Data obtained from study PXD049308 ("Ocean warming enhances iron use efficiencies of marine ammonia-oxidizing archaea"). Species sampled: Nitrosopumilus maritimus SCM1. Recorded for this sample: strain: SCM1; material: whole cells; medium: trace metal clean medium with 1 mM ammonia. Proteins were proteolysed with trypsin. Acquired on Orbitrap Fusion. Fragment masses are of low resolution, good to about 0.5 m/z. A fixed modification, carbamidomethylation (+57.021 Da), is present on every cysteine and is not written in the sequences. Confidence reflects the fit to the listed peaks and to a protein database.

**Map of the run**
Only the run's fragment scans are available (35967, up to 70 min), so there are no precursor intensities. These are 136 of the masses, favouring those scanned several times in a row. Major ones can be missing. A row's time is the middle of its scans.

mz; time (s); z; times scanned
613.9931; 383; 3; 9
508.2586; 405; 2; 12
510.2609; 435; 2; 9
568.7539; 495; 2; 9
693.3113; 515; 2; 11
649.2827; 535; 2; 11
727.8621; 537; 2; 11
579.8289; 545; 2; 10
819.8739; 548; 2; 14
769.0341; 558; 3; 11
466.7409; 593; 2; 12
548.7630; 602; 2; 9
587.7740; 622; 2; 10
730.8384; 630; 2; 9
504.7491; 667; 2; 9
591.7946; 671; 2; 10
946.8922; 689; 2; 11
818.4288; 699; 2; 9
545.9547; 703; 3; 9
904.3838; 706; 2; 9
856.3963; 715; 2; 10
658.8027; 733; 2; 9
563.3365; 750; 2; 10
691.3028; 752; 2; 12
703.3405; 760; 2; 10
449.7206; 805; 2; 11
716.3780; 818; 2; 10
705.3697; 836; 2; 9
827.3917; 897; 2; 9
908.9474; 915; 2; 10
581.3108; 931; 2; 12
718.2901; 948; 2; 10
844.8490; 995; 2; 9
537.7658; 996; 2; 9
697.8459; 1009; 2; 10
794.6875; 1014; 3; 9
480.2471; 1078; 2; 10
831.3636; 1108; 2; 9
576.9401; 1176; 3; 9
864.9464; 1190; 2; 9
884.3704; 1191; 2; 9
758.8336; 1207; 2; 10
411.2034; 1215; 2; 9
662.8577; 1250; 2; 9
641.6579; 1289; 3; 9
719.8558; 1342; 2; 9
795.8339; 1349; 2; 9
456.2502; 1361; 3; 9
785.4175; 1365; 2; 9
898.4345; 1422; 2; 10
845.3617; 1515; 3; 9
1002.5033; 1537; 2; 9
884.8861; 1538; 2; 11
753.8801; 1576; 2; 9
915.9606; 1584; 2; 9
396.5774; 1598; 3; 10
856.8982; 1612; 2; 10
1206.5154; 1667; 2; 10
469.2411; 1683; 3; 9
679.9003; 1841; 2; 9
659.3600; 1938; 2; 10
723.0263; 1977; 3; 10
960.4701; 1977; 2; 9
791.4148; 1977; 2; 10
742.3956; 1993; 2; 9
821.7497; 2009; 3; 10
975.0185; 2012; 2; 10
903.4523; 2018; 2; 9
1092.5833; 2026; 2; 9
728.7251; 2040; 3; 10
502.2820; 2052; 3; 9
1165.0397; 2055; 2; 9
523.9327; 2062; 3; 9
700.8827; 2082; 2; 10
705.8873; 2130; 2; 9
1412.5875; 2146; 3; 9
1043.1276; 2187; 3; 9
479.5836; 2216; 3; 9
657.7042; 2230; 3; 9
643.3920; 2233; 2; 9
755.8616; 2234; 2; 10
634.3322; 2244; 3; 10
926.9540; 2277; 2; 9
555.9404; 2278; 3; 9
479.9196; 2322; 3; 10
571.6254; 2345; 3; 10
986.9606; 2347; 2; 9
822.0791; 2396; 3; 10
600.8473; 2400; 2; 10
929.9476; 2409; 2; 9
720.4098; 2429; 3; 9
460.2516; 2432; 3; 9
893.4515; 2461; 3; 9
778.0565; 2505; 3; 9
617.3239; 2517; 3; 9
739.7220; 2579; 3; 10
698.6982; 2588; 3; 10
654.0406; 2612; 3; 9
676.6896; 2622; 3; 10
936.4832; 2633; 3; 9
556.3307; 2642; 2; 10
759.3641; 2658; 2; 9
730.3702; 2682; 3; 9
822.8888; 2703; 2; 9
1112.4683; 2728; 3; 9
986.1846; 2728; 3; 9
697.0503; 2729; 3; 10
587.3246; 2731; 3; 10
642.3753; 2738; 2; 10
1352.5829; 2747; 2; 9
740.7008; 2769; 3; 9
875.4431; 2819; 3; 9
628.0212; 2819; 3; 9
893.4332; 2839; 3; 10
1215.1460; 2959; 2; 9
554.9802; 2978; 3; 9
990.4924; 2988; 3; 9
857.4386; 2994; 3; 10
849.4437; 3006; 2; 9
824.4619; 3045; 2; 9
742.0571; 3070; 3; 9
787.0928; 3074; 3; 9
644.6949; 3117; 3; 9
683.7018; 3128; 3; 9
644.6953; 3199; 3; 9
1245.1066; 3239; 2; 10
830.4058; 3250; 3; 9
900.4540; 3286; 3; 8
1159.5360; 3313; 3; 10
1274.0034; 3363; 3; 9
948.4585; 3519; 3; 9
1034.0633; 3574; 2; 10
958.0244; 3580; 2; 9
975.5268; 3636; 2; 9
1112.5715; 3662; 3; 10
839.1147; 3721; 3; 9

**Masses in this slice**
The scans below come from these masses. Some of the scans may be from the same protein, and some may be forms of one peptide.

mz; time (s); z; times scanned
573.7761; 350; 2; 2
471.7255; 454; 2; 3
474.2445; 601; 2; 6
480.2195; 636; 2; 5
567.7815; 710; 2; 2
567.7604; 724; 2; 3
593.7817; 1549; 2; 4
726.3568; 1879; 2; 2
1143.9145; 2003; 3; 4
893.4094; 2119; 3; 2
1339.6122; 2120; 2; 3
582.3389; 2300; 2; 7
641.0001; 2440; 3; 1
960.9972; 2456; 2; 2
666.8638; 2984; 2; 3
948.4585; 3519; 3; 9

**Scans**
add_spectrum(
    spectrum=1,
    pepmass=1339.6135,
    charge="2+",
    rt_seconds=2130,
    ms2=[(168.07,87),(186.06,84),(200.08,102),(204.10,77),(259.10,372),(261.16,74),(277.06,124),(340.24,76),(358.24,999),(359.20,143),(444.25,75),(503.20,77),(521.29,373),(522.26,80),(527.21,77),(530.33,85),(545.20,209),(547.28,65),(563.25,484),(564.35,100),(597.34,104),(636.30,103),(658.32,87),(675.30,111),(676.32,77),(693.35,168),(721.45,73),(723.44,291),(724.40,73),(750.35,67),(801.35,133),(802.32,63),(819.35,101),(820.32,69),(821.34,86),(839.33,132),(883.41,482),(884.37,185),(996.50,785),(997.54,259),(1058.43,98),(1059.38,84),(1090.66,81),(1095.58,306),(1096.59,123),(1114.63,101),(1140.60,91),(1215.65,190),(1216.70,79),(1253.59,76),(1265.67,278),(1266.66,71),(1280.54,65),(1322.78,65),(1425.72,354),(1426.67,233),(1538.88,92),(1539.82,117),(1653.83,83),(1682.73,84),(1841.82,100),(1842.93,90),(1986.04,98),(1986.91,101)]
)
Matched peaks:
204.10 → y_2
261.16 → y_3
358.24 → y_4
521.29 → y_5
636.30 → y_6
723.44 → y_7
883.41 → y_8
996.50 → y_9
1095.58 → y_10
1265.67 → y_12
1425.72 → y_13
1538.88 → y_14
1653.83 → y_15
1841.82 → y_17
1986.04 → y_19
530.33 → b_6
693.35 → b_7
750.35 → b_8
1140.60 → b_12
1253.59 → b_13
1682.73 → b_17
340.24 → y_4-18
503.20 → y_5-18
675.30 → b_7-18
819.35 → b_9-18
186.06 → a_3 or y_2-18
359.20 → y_4 iso1
522.26 → y_5 iso1
724.40 → y_7 iso1
884.37 → y_8 iso1
1096.59 → y_10 iso1
1266.66 → y_12 iso1
1426.67 → y_13 iso1
1842.93 → y_17 iso1
1986.91 → y_19 iso1
Possible identities:
1. GVGTSQYGSSTDICGLVLCSDYPGGK (confidence 99%)
From: Blue (Type 1) copper domain protein (Nmar_0815, A9A5K0)

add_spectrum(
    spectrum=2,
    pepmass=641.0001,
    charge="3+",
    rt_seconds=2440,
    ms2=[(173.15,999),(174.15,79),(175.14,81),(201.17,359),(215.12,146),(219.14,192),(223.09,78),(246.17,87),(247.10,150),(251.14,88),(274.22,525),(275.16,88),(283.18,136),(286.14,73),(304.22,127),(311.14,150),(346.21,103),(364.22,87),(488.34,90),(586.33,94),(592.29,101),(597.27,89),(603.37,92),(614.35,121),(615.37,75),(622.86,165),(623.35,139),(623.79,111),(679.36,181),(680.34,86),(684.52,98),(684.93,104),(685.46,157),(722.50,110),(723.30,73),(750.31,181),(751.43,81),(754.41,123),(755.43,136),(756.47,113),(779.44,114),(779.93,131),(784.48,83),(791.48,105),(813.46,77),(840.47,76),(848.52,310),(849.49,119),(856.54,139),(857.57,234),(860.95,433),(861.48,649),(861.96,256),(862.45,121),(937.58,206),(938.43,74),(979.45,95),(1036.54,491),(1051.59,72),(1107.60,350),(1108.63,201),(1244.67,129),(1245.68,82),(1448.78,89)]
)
Matched peaks:
175.14 → y_1
274.22 → y_2
488.34 → y_4
603.37 → y_5
937.58 → y_8
1107.60 → y_10
1244.67 → y_11
622.86 → y_11^2+
679.36 → y_12^2+
779.44 → y_14^2+
860.95 → y_15^2+
201.17 → b_2
364.22 → b_3
586.33 → y_5-17
346.21 → b_3-18
173.15 → a_2
938.43 → y_8 iso1
1108.63 → y_10 iso1
1245.68 → y_11 iso1
Possible identities:
1. TVYSLLHGLGNYDVDVR (confidence 99%)
From: Aspartate carbamoyltransferase catalytic subunit (pyrB, A9A2Q5)

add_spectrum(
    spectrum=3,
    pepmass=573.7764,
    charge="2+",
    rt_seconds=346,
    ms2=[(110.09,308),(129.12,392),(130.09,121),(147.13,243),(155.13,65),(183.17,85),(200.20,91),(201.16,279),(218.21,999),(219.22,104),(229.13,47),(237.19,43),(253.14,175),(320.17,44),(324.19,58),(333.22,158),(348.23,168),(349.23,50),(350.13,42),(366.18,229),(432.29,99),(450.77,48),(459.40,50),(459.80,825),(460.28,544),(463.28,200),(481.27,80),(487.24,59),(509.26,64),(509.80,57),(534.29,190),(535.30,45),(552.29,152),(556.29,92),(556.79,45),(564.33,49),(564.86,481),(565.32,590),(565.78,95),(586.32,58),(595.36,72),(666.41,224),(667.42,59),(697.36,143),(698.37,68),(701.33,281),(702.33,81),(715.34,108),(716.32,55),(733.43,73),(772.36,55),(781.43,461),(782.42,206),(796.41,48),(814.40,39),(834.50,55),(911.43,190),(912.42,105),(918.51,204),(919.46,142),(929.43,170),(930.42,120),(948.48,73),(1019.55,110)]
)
Matched peaks:
147.13 → y_1
218.21 → y_2
333.22 → y_3
432.29 → y_4
595.36 → y_5
666.41 → y_6
781.43 → y_7
918.51 → y_8
459.80 → y_8^2+
509.26 → y_9^2+
229.13 → b_2
366.18 → b_3
481.27 → b_4
552.29 → b_5
715.34 → b_6
814.40 → b_7
929.43 → b_8
129.12 → y_1-18
200.20 → y_2-18
450.77 → y_8-18^2+
348.23 → b_3-18
463.28 → b_4-18
534.29 → b_5-18
697.36 → b_6-18
796.41 → b_7-18
911.43 → b_8-18
201.16 → a_2 or y_2-17
564.86 → precursor-18^2+
110.09 → imm. H
667.42 → y_6 iso1
716.32 → b_6 iso1
782.42 → y_7 iso1
912.42 → b_8-18 iso1
919.46 → y_8 iso1
930.42 → b_8 iso1
Possible identities:
1. EVHDAYVDAK (confidence 99%)
From: Blue (Type 1) copper domain protein (Nmar_0815, A9A5K0)

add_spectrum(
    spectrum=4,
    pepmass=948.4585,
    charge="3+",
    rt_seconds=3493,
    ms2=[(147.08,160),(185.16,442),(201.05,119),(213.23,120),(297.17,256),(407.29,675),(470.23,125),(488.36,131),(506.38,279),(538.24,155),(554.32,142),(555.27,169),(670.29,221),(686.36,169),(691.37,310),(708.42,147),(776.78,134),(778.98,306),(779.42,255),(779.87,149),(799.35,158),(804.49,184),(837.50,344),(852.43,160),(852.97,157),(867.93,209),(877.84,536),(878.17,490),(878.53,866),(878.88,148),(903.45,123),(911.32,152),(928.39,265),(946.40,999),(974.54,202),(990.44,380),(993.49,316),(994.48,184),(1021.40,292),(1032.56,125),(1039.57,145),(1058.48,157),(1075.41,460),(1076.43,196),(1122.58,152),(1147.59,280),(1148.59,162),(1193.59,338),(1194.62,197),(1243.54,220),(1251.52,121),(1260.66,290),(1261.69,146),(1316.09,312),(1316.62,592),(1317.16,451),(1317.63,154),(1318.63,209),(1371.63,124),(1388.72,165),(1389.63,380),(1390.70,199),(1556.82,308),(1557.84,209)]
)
Matched peaks:
147.08 → y_1
554.32 → y_4
691.37 → y_5
804.49 → y_6
903.45 → y_7
1032.56 → y_8
1147.59 → y_9
1260.66 → y_10
1388.72 → y_11
1556.82 → y_13
778.98 → y_13^2+
852.43 → y_14^2+
1316.09 → y_23^2+
877.84 → y_23^3+
213.23 → b_2
506.38 → b_10^2+
1243.54 → y_10-17
1371.63 → y_11-17
993.49 → b_10-18
185.16 → a_2
1122.58 → b_11-18 or y_19-18^2+
1148.59 → y_9 iso1
1261.69 → y_10 iso1
1557.84 → y_13 iso1
Possible identities:
1. IVPSANNADEEFPAQLDEVIHMFEK (confidence 99%)
From: Blue (Type 1) copper domain protein (Nmar_0815, A9A5K0)

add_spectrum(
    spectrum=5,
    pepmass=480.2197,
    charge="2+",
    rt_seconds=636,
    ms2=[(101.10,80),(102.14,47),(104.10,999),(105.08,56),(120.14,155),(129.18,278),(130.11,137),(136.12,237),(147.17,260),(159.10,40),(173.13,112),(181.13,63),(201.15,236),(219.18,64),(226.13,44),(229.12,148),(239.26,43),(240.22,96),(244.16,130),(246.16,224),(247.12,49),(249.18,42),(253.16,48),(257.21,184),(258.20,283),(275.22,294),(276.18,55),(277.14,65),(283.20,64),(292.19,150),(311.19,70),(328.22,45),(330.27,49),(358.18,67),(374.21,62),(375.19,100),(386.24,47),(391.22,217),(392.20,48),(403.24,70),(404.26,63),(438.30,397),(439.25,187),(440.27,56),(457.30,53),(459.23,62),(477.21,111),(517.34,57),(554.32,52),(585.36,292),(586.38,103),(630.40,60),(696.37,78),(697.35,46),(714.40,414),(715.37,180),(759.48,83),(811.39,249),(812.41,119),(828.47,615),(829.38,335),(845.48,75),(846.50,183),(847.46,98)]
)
Matched peaks:
147.17 → y_1
275.22 → y_2
438.30 → y_3
585.36 → y_4
714.40 → y_5
828.47 → y_6
246.16 → b_2
375.19 → b_3
129.18 → y_1-18
257.21 → y_2-18
258.20 → y_2-17
696.37 → y_5-18
811.39 → y_6-17
229.12 → b_2-17
358.18 → b_3-17
120.14 → imm. F
136.12 → imm. Y
586.38 → y_4 iso1
715.37 → y_5 iso1
812.41 → y_6-17 iso1
829.38 → y_6 iso1
Possible identities:
1. MNEFYQK (confidence 99%)
From: Aspartate carbamoyltransferase catalytic subunit (pyrB, A9A2Q5)

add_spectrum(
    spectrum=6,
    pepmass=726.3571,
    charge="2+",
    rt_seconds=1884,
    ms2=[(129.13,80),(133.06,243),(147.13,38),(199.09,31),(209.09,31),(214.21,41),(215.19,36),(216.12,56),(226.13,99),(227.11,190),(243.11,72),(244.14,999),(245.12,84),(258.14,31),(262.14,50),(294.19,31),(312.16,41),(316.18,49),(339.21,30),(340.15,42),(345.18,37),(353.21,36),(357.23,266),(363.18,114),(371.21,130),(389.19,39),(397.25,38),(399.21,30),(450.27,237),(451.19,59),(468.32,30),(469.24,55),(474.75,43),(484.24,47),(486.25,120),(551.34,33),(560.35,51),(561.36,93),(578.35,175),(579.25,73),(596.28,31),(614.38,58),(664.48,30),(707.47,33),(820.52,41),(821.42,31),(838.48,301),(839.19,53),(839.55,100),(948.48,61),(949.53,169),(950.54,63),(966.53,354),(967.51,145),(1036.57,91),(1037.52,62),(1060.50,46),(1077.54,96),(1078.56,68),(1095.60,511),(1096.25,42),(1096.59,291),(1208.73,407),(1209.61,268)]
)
Matched peaks:
147.13 → y_1
262.14 → y_2
450.27 → y_4
578.35 → y_5
838.48 → y_7
966.53 → y_8
1095.60 → y_9
1208.73 → y_10
244.14 → b_2
357.23 → b_3
486.25 → b_4
614.38 → b_5
129.13 → y_1-18
345.18 → y_3-18
560.35 → y_5-18
561.36 → y_5-17
707.47 → y_6-18
820.52 → y_7-18
948.48 → y_8-18
949.53 → y_8-17
1077.54 → y_9-18
226.13 → b_2-18
227.11 → b_2-17
339.21 → b_3-18
340.15 → b_3-17
468.32 → b_4-18
469.24 → b_4-17
596.28 → b_5-18
216.12 → a_2
363.18 → y_3 or y_6^2+
451.19 → y_4 iso1
579.25 → y_5 iso1
950.54 → y_8-17 iso1
967.51 → y_8 iso1
1209.61 → y_10 iso1
Possible identities:
1. DQLEQIFQSTDK (confidence 99%)
From: Aspartate carbamoyltransferase catalytic subunit (pyrB, A9A2Q5)

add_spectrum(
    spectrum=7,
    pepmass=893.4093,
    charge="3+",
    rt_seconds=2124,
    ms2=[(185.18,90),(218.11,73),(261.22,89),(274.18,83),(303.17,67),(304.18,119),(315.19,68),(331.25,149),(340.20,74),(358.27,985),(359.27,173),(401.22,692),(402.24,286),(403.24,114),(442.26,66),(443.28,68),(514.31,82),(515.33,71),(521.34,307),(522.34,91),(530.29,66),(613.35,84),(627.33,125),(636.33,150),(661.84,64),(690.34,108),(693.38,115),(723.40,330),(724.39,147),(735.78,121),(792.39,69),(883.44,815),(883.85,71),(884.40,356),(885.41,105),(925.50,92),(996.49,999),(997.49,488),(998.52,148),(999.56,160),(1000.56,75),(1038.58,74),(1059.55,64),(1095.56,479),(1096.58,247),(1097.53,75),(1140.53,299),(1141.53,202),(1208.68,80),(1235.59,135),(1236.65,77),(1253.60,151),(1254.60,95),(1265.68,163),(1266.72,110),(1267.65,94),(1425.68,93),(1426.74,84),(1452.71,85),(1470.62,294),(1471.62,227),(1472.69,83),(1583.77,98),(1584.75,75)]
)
The same neutral mass as scan 1, at another charge and at about the same time. Shared peaks include scan 1's y_5, y_6, y_7, y_8, y_9, y_10, y_12 and y_13.
Matched peaks:
261.22 → y_3
358.27 → y_4
521.34 → y_5
636.33 → y_6
723.40 → y_7
883.44 → y_8
442.26 → y_8^2+
996.49 → y_9
1095.56 → y_10
1208.68 → y_11
1265.68 → y_12
1425.68 → y_13
315.19 → b_4
530.29 → b_6
693.38 → b_7
1140.53 → b_12
1253.60 → b_13
627.33 → b_13^2+
1470.62 → b_15
735.78 → b_15^2+
1583.77 → b_16
792.39 → b_16^2+
340.20 → y_4-18
1235.59 → b_13-18
1452.71 → b_15-18
359.27 → y_4 iso1
522.34 → y_5 iso1
724.39 → y_7 iso1
997.49 → y_9 iso1
1096.58 → y_10 iso1
1141.53 → b_12 iso1
1236.65 → b_13-18 iso1
1254.60 → b_13 iso1
1426.74 → y_13 iso1
1471.62 → b_15 iso1
1584.75 → b_16 iso1
Possible identities:
1. GVGTSQYGSSTDICGLVLCSDYPGGK (confidence 99%)
From: Blue (Type 1) copper domain protein (Nmar_0815, A9A5K0)

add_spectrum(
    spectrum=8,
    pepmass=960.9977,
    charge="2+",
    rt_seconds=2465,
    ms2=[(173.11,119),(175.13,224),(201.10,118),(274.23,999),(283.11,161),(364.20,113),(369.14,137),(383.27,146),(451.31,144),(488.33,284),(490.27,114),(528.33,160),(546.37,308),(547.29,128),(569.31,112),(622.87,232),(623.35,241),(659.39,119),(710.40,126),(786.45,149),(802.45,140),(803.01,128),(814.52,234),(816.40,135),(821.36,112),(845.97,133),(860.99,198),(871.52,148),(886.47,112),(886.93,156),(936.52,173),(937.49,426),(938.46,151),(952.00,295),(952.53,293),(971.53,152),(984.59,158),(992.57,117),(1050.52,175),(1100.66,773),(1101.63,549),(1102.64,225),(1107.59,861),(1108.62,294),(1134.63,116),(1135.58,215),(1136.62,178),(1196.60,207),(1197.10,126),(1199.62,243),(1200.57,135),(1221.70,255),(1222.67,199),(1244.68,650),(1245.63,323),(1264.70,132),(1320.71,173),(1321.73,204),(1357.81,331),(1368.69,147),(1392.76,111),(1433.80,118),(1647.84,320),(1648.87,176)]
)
Same neutral mass as scan 2, at another charge and at about the same time. The peaks in common include that scan's y_1, y_2, y_4, y_8, y_10, y_11, y_11^2+ and y_15^2+.
Matched peaks:
175.13 → y_1
274.23 → y_2
488.33 → y_4
937.49 → y_8
1050.52 → y_9
1107.59 → y_10
1244.68 → y_11
622.87 → y_11^2+
1357.81 → y_12
860.99 → y_15^2+
201.10 → b_2
364.20 → b_3
451.31 → b_4
814.52 → b_7
871.52 → b_8
984.59 → b_9
1433.80 → b_13
1647.84 → b_15
546.37 → b_5-18
659.39 → b_6-18
173.11 → a_2
786.45 → a_7
952.00 → precursor-18^2+
547.29 → b_5-18 iso1
938.46 → y_8 iso1
1108.62 → y_10 iso1
1245.63 → y_11 iso1
1648.87 → b_15 iso1
Possible identities:
1. TVYSLLHGLGNYDVDVR (confidence 99%)
From: Aspartate carbamoyltransferase catalytic subunit (pyrB, A9A2Q5)

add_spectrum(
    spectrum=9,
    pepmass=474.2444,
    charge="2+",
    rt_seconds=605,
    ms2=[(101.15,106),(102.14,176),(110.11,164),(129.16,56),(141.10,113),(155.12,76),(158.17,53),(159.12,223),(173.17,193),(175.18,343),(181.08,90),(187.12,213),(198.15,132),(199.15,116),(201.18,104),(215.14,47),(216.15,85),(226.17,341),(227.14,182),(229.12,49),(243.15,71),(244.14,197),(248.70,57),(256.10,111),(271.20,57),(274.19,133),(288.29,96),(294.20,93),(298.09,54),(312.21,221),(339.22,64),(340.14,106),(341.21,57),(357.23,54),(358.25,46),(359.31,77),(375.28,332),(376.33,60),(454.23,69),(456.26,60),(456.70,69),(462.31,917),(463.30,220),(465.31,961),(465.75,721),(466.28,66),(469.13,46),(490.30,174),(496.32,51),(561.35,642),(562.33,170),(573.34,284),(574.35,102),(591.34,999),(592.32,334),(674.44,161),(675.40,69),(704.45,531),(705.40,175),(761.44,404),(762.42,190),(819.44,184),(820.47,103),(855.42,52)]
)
Matched peaks:
175.18 → y_1
375.28 → y_3
490.30 → y_4
561.35 → y_5
674.44 → y_6
761.44 → y_7
187.12 → b_2
573.34 → b_6
158.17 → y_1-17
357.23 → y_3-18
256.10 → b_3-18
159.12 → a_2
359.31 → a_4
274.19 → y_2 or b_3
465.31 → precursor-18^2+
376.33 → y_3 iso1
562.33 → y_5 iso1
574.35 → b_6 iso1
675.40 → y_6 iso1
762.42 → y_7 iso1
Possible identities:
1. GESLADTVR (confidence 98%)
From: Aspartate carbamoyltransferase catalytic subunit (pyrB, A9A2Q5)

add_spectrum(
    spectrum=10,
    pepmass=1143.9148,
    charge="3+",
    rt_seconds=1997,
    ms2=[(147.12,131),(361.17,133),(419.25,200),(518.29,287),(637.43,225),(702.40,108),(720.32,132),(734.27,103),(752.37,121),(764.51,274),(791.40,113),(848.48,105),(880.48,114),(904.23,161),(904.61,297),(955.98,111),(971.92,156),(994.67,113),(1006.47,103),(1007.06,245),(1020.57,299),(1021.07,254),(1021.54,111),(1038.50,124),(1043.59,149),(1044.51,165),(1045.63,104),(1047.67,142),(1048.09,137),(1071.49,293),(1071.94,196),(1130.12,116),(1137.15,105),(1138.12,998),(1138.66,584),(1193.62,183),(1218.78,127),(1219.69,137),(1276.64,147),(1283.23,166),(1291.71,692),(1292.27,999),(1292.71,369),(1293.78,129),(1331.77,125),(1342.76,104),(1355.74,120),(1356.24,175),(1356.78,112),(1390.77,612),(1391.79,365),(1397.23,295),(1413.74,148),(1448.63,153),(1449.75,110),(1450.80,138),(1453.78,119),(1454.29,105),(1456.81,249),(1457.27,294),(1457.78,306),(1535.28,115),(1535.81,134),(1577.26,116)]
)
Matched peaks:
147.12 → y_1
361.17 → y_3
637.43 → y_5
752.37 → y_6
880.48 → y_7
1293.78 → y_11
1390.77 → y_12
764.51 → y_13^2+
1137.15 → y_21^2+
1193.62 → y_22^2+
1291.71 → y_24^2+
1355.74 → y_25^2+
904.23 → y_25^3+
1456.81 → y_27^2+
419.25 → b_4
518.29 → b_5
720.32 → b_7
848.48 → b_8
1342.76 → b_13
1020.57 → b_20^2+
1397.23 → b_27^2+
1453.78 → b_28^2+
1535.28 → b_29^2+
1007.06 → y_18-18^2+
702.40 → b_7-18
1044.51 → b_10 or y_19^2+
1047.67 → y_29^3+ or y_9-17
1577.26 → b_30-17^2+ or b_30-18^2+
1138.12 → precursor-18^3+
1391.79 → y_12 iso1
Possible identities:
1. FAAEVSDKPVINAGSGTEEHPTQAIQDLYTIK (confidence 99%)
From: Aspartate carbamoyltransferase catalytic subunit (pyrB, A9A2Q5)

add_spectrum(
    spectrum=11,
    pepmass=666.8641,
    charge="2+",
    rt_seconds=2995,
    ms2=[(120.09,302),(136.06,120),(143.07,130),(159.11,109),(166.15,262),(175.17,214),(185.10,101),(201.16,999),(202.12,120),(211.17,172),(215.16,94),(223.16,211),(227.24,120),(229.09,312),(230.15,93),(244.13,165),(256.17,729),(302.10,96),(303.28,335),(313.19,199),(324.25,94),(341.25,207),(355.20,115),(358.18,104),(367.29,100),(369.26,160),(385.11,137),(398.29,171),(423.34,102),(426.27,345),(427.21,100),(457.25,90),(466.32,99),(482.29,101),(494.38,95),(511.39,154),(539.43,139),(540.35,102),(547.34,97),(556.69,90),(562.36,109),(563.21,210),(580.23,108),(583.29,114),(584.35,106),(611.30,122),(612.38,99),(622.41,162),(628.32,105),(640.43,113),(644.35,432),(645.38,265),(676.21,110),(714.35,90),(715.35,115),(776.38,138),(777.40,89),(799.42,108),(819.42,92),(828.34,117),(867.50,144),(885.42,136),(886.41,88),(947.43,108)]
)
Matched peaks:
166.15 → y_1
223.16 → y_2
466.32 → y_4
580.23 → y_5
143.07 → b_2
256.17 → b_3
369.26 → b_4
426.27 → b_5
539.43 → b_6
640.43 → b_7
867.50 → b_9
563.21 → y_5-17
776.38 → y_7-18
947.43 → y_9-17
622.41 → b_7-18
341.25 → a_4
398.29 → a_5
120.09 → imm. F
427.21 → b_5 iso1
Possible identities:
1. AALLGLTLNENGF (confidence 99%)
From: Aspartate carbamoyltransferase catalytic subunit (pyrB, A9A2Q5)

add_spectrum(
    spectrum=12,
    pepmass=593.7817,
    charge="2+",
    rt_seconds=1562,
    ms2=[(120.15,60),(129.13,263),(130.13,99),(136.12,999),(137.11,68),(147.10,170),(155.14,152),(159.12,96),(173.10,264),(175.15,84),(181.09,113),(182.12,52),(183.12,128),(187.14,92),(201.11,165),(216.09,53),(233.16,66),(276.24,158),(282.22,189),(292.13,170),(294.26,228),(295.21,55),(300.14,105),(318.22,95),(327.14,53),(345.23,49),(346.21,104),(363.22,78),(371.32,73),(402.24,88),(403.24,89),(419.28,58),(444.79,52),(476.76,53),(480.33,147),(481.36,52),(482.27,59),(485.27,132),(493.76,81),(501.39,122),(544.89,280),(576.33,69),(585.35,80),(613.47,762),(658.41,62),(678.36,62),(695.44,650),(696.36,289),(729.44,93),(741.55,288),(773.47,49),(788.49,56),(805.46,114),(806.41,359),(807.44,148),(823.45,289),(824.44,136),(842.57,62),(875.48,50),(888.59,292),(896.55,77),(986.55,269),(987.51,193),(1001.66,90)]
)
Matched peaks:
147.10 → y_1
294.26 → y_2
480.33 → y_3
695.44 → y_5
823.45 → y_6
986.55 → y_7
493.76 → y_7^2+
201.11 → b_2
129.13 → y_1-18
276.24 → y_2-18
678.36 → y_5-17
805.46 → y_6-18
806.41 → y_6-17
183.12 → b_2-18
346.21 → b_3-18
875.48 → b_7-18
173.10 → a_2
120.15 → imm. F
136.12 → imm. Y
159.12 → imm. W
481.36 → y_3 iso1
696.36 → y_5 iso1
807.44 → y_6-17 iso1
824.44 → y_6 iso1
987.51 → y_7 iso1
Possible identities:
1. EAYQTNWFK (confidence 99%)
From: Blue (Type 1) copper domain protein (Nmar_0815, A9A5K0)

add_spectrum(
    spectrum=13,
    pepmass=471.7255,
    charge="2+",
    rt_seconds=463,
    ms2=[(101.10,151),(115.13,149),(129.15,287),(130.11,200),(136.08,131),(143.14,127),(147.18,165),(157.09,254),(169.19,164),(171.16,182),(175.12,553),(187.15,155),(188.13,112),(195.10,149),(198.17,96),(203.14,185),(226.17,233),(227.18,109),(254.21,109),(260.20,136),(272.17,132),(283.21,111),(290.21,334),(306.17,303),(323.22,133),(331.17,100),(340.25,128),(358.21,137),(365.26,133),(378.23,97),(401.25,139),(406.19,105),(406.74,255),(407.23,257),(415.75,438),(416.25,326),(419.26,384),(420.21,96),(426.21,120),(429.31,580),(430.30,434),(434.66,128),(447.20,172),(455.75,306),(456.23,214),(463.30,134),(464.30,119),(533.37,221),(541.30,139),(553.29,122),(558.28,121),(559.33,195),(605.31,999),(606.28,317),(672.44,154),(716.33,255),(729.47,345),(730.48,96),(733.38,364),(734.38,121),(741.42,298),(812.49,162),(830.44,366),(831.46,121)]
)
Matched peaks:
147.18 → y_1
260.20 → y_2
203.14 → b_2
290.21 → b_3
129.15 → y_1-18
272.17 → b_3-18
175.12 → a_2
136.08 → imm. Y
Possible identities:
1. SDSTYEIK (confidence 90%)
From: Aspartate carbamoyltransferase catalytic subunit (pyrB, A9A2Q5)

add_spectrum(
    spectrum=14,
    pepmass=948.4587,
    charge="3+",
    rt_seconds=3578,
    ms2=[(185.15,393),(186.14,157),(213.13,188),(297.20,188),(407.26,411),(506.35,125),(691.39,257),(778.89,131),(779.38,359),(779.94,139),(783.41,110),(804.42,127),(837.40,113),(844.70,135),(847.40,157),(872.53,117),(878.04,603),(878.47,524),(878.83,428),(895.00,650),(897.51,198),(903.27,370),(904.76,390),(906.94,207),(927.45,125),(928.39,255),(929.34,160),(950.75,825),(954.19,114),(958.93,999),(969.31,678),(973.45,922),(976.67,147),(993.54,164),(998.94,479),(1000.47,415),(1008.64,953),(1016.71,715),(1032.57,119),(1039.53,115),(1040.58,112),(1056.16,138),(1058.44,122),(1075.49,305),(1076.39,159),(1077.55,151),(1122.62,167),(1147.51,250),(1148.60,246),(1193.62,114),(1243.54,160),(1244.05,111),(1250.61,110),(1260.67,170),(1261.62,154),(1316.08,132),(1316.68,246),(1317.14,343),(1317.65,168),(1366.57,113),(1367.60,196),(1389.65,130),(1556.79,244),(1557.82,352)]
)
The same precursor as scan 4. The peaks in common include that scan's y_7, y_8, y_9, y_10, y_13, y_13^2+, y_23^2+ and y_23^3+.
Matched peaks:
691.39 → y_5
804.42 → y_6
903.27 → y_7
1032.57 → y_8
1147.51 → y_9
1260.67 → y_10
1556.79 → y_13
779.38 → y_13^2+
1316.08 → y_23^2+
878.04 → y_23^3+
213.13 → b_2
506.35 → b_10^2+
1243.54 → y_10-17
993.54 → b_10-18
1366.57 → b_13-18
783.41 → b_15-18^2+
897.51 → b_17-18^2+
185.15 → a_2
1122.62 → y_19-18^2+ or b_11-18
1261.62 → y_10 iso1
Possible identities:
1. IVPSANNADEEFPAQLDEVIHMFEK (confidence 90%)
From: Blue (Type 1) copper domain protein (Nmar_0815, A9A5K0)

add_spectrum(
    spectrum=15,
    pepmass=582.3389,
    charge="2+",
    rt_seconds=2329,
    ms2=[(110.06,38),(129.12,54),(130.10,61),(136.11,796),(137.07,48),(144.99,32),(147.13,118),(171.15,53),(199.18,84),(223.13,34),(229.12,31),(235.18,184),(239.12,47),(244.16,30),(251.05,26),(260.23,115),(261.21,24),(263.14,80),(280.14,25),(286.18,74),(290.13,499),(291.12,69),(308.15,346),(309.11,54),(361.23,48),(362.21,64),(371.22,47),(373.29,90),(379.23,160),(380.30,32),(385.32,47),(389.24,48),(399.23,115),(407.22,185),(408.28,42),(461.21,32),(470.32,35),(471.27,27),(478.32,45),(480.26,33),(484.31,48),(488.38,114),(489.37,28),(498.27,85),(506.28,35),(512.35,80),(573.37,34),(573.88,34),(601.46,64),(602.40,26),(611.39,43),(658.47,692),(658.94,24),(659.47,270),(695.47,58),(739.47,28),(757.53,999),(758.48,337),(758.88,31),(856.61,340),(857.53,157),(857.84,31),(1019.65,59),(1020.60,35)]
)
Matched peaks:
147.13 → y_1
260.23 → y_2
373.29 → y_3
488.38 → y_4
601.46 → y_5
658.47 → y_6
757.53 → y_7
856.61 → y_8
1019.65 → y_9
144.99 → b_2
308.15 → b_3
407.22 → b_4
506.28 → b_5
129.12 → y_1-18
130.10 → y_1-17
470.32 → y_4-18
739.47 → y_7-18
290.13 → b_3-18
389.24 → b_4-18
280.14 → a_3
379.23 → a_4
478.32 → a_5
573.37 → precursor-18^2+
136.11 → imm. Y
408.28 → b_4 iso1
489.37 → y_4 iso1
602.40 → y_5 iso1
758.48 → y_7 iso1
857.53 → y_8 iso1
1020.60 → y_9 iso1
Possible identities:
1. GSYVVGLDLLK (confidence 99%)
From: Aspartate carbamoyltransferase catalytic subunit (pyrB, A9A2Q5)

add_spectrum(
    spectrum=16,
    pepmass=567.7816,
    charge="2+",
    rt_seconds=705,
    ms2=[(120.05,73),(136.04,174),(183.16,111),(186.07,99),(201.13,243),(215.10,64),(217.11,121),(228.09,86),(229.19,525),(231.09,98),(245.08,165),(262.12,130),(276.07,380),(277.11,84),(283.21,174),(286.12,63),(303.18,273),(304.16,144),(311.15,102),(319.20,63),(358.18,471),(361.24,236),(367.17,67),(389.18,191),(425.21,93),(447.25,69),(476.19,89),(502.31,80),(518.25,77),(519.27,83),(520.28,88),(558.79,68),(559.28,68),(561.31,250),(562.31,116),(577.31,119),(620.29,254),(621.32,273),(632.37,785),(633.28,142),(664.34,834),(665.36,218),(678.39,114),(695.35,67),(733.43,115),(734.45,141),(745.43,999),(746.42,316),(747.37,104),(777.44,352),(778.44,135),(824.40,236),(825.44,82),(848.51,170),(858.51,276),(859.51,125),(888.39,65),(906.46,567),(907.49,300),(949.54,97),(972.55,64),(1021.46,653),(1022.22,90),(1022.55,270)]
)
Matched peaks:
262.12 → y_2
361.24 → y_3
476.19 → y_4
577.31 → y_5
664.34 → y_6
777.44 → y_7
389.18 → y_7^2+
906.46 → y_8
1021.46 → y_9
229.19 → b_2
358.18 → b_3
888.39 → y_8-18
201.13 → a_2
558.79 → precursor-18^2+
665.36 → y_6 iso1
778.44 → y_7 iso1
907.49 → y_8 iso1
Possible identities:
1. IDEISTDVDK (confidence 99%)
From: Aspartate carbamoyltransferase catalytic subunit (pyrB, A9A2Q5)

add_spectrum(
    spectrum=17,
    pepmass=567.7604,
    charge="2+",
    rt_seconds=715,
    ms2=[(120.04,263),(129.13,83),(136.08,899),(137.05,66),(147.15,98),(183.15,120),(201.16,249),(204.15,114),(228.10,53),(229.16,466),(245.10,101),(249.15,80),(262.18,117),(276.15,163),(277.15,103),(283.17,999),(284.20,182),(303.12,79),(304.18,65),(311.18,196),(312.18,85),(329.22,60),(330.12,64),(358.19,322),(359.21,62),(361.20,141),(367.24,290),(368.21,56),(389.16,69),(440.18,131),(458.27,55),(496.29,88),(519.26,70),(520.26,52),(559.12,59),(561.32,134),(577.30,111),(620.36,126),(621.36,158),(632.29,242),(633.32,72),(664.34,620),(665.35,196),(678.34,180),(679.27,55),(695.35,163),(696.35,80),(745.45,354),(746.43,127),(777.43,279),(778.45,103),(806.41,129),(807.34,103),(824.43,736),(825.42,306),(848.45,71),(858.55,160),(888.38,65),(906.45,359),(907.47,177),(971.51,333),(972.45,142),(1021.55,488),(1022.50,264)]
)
Matched peaks:
147.15 → y_1
204.15 → y_2
367.24 → y_3
496.29 → y_4
695.35 → y_6
824.43 → y_7
971.51 → y_8
311.18 → b_2
440.18 → b_3
129.13 → y_1-18
678.34 → y_6-17
806.41 → y_7-18
621.36 → b_5-18
283.17 → a_2
120.04 → imm. F
368.21 → y_3 iso1
679.27 → y_6-17 iso1
696.35 → y_6 iso1
825.42 → y_7 iso1
972.45 → y_8 iso1
Possible identities:
1. YFEQAEYGK (confidence 99%)
From: Aspartate carbamoyltransferase catalytic subunit (pyrB, A9A2Q5)

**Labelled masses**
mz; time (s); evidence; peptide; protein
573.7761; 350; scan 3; EVHDAYVDAK; Blue (Type 1) copper domain protein (A9A5K0)
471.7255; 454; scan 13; SDSTYEIK; pyrB
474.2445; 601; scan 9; GESLADTVR; pyrB
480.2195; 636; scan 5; MNEFYQK; pyrB
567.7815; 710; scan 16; IDEISTDVDK; pyrB
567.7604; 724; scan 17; YFEQAEYGK; pyrB
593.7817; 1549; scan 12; EAYQTNWFK; Blue (Type 1) copper domain protein (A9A5K0)
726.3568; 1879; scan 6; DQLEQIFQSTDK; pyrB
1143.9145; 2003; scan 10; FAAEVSDKPVINAGSGTEEHPTQAIQDLYTIK; pyrB
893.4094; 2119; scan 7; GVGTSQYGSSTDICGLVLCSDYPGGK; Blue (Type 1) copper domain protein (A9A5K0)
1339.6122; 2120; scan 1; GVGTSQYGSSTDICGLVLCSDYPGGK; Blue (Type 1) copper domain protein (A9A5K0)
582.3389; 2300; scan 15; GSYVVGLDLLK; pyrB
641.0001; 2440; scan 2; TVYSLLHGLGNYDVDVR; pyrB
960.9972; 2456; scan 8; TVYSLLHGLGNYDVDVR; pyrB
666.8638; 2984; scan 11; AALLGLTLNENGF; pyrB
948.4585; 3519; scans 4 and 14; IVPSANNADEEFPAQLDEVIHMFEK; Blue (Type 1) copper domain protein (A9A5K0)

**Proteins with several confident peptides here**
- Scans 1, 3, 4, 7, 12 and 14: 4 peptides of Blue (Type 1) copper domain protein (Nmar_0815, A9A5K0). These scans cover residues 34-68, 93-117 and 131-140 of its 539 residues.
- Scans 2, 5, 6, 8, 9, 10, 11, 13, 15, 16 and 17: 10 peptides of Aspartate carbamoyltransferase catalytic subunit (pyrB, A9A2Q5). These scans cover residues 1-7, 18-29, 87-95, 116-147, 169-185, 196-203, 245-255, 270-279, 285-293 and 297-309 of its 309 residues.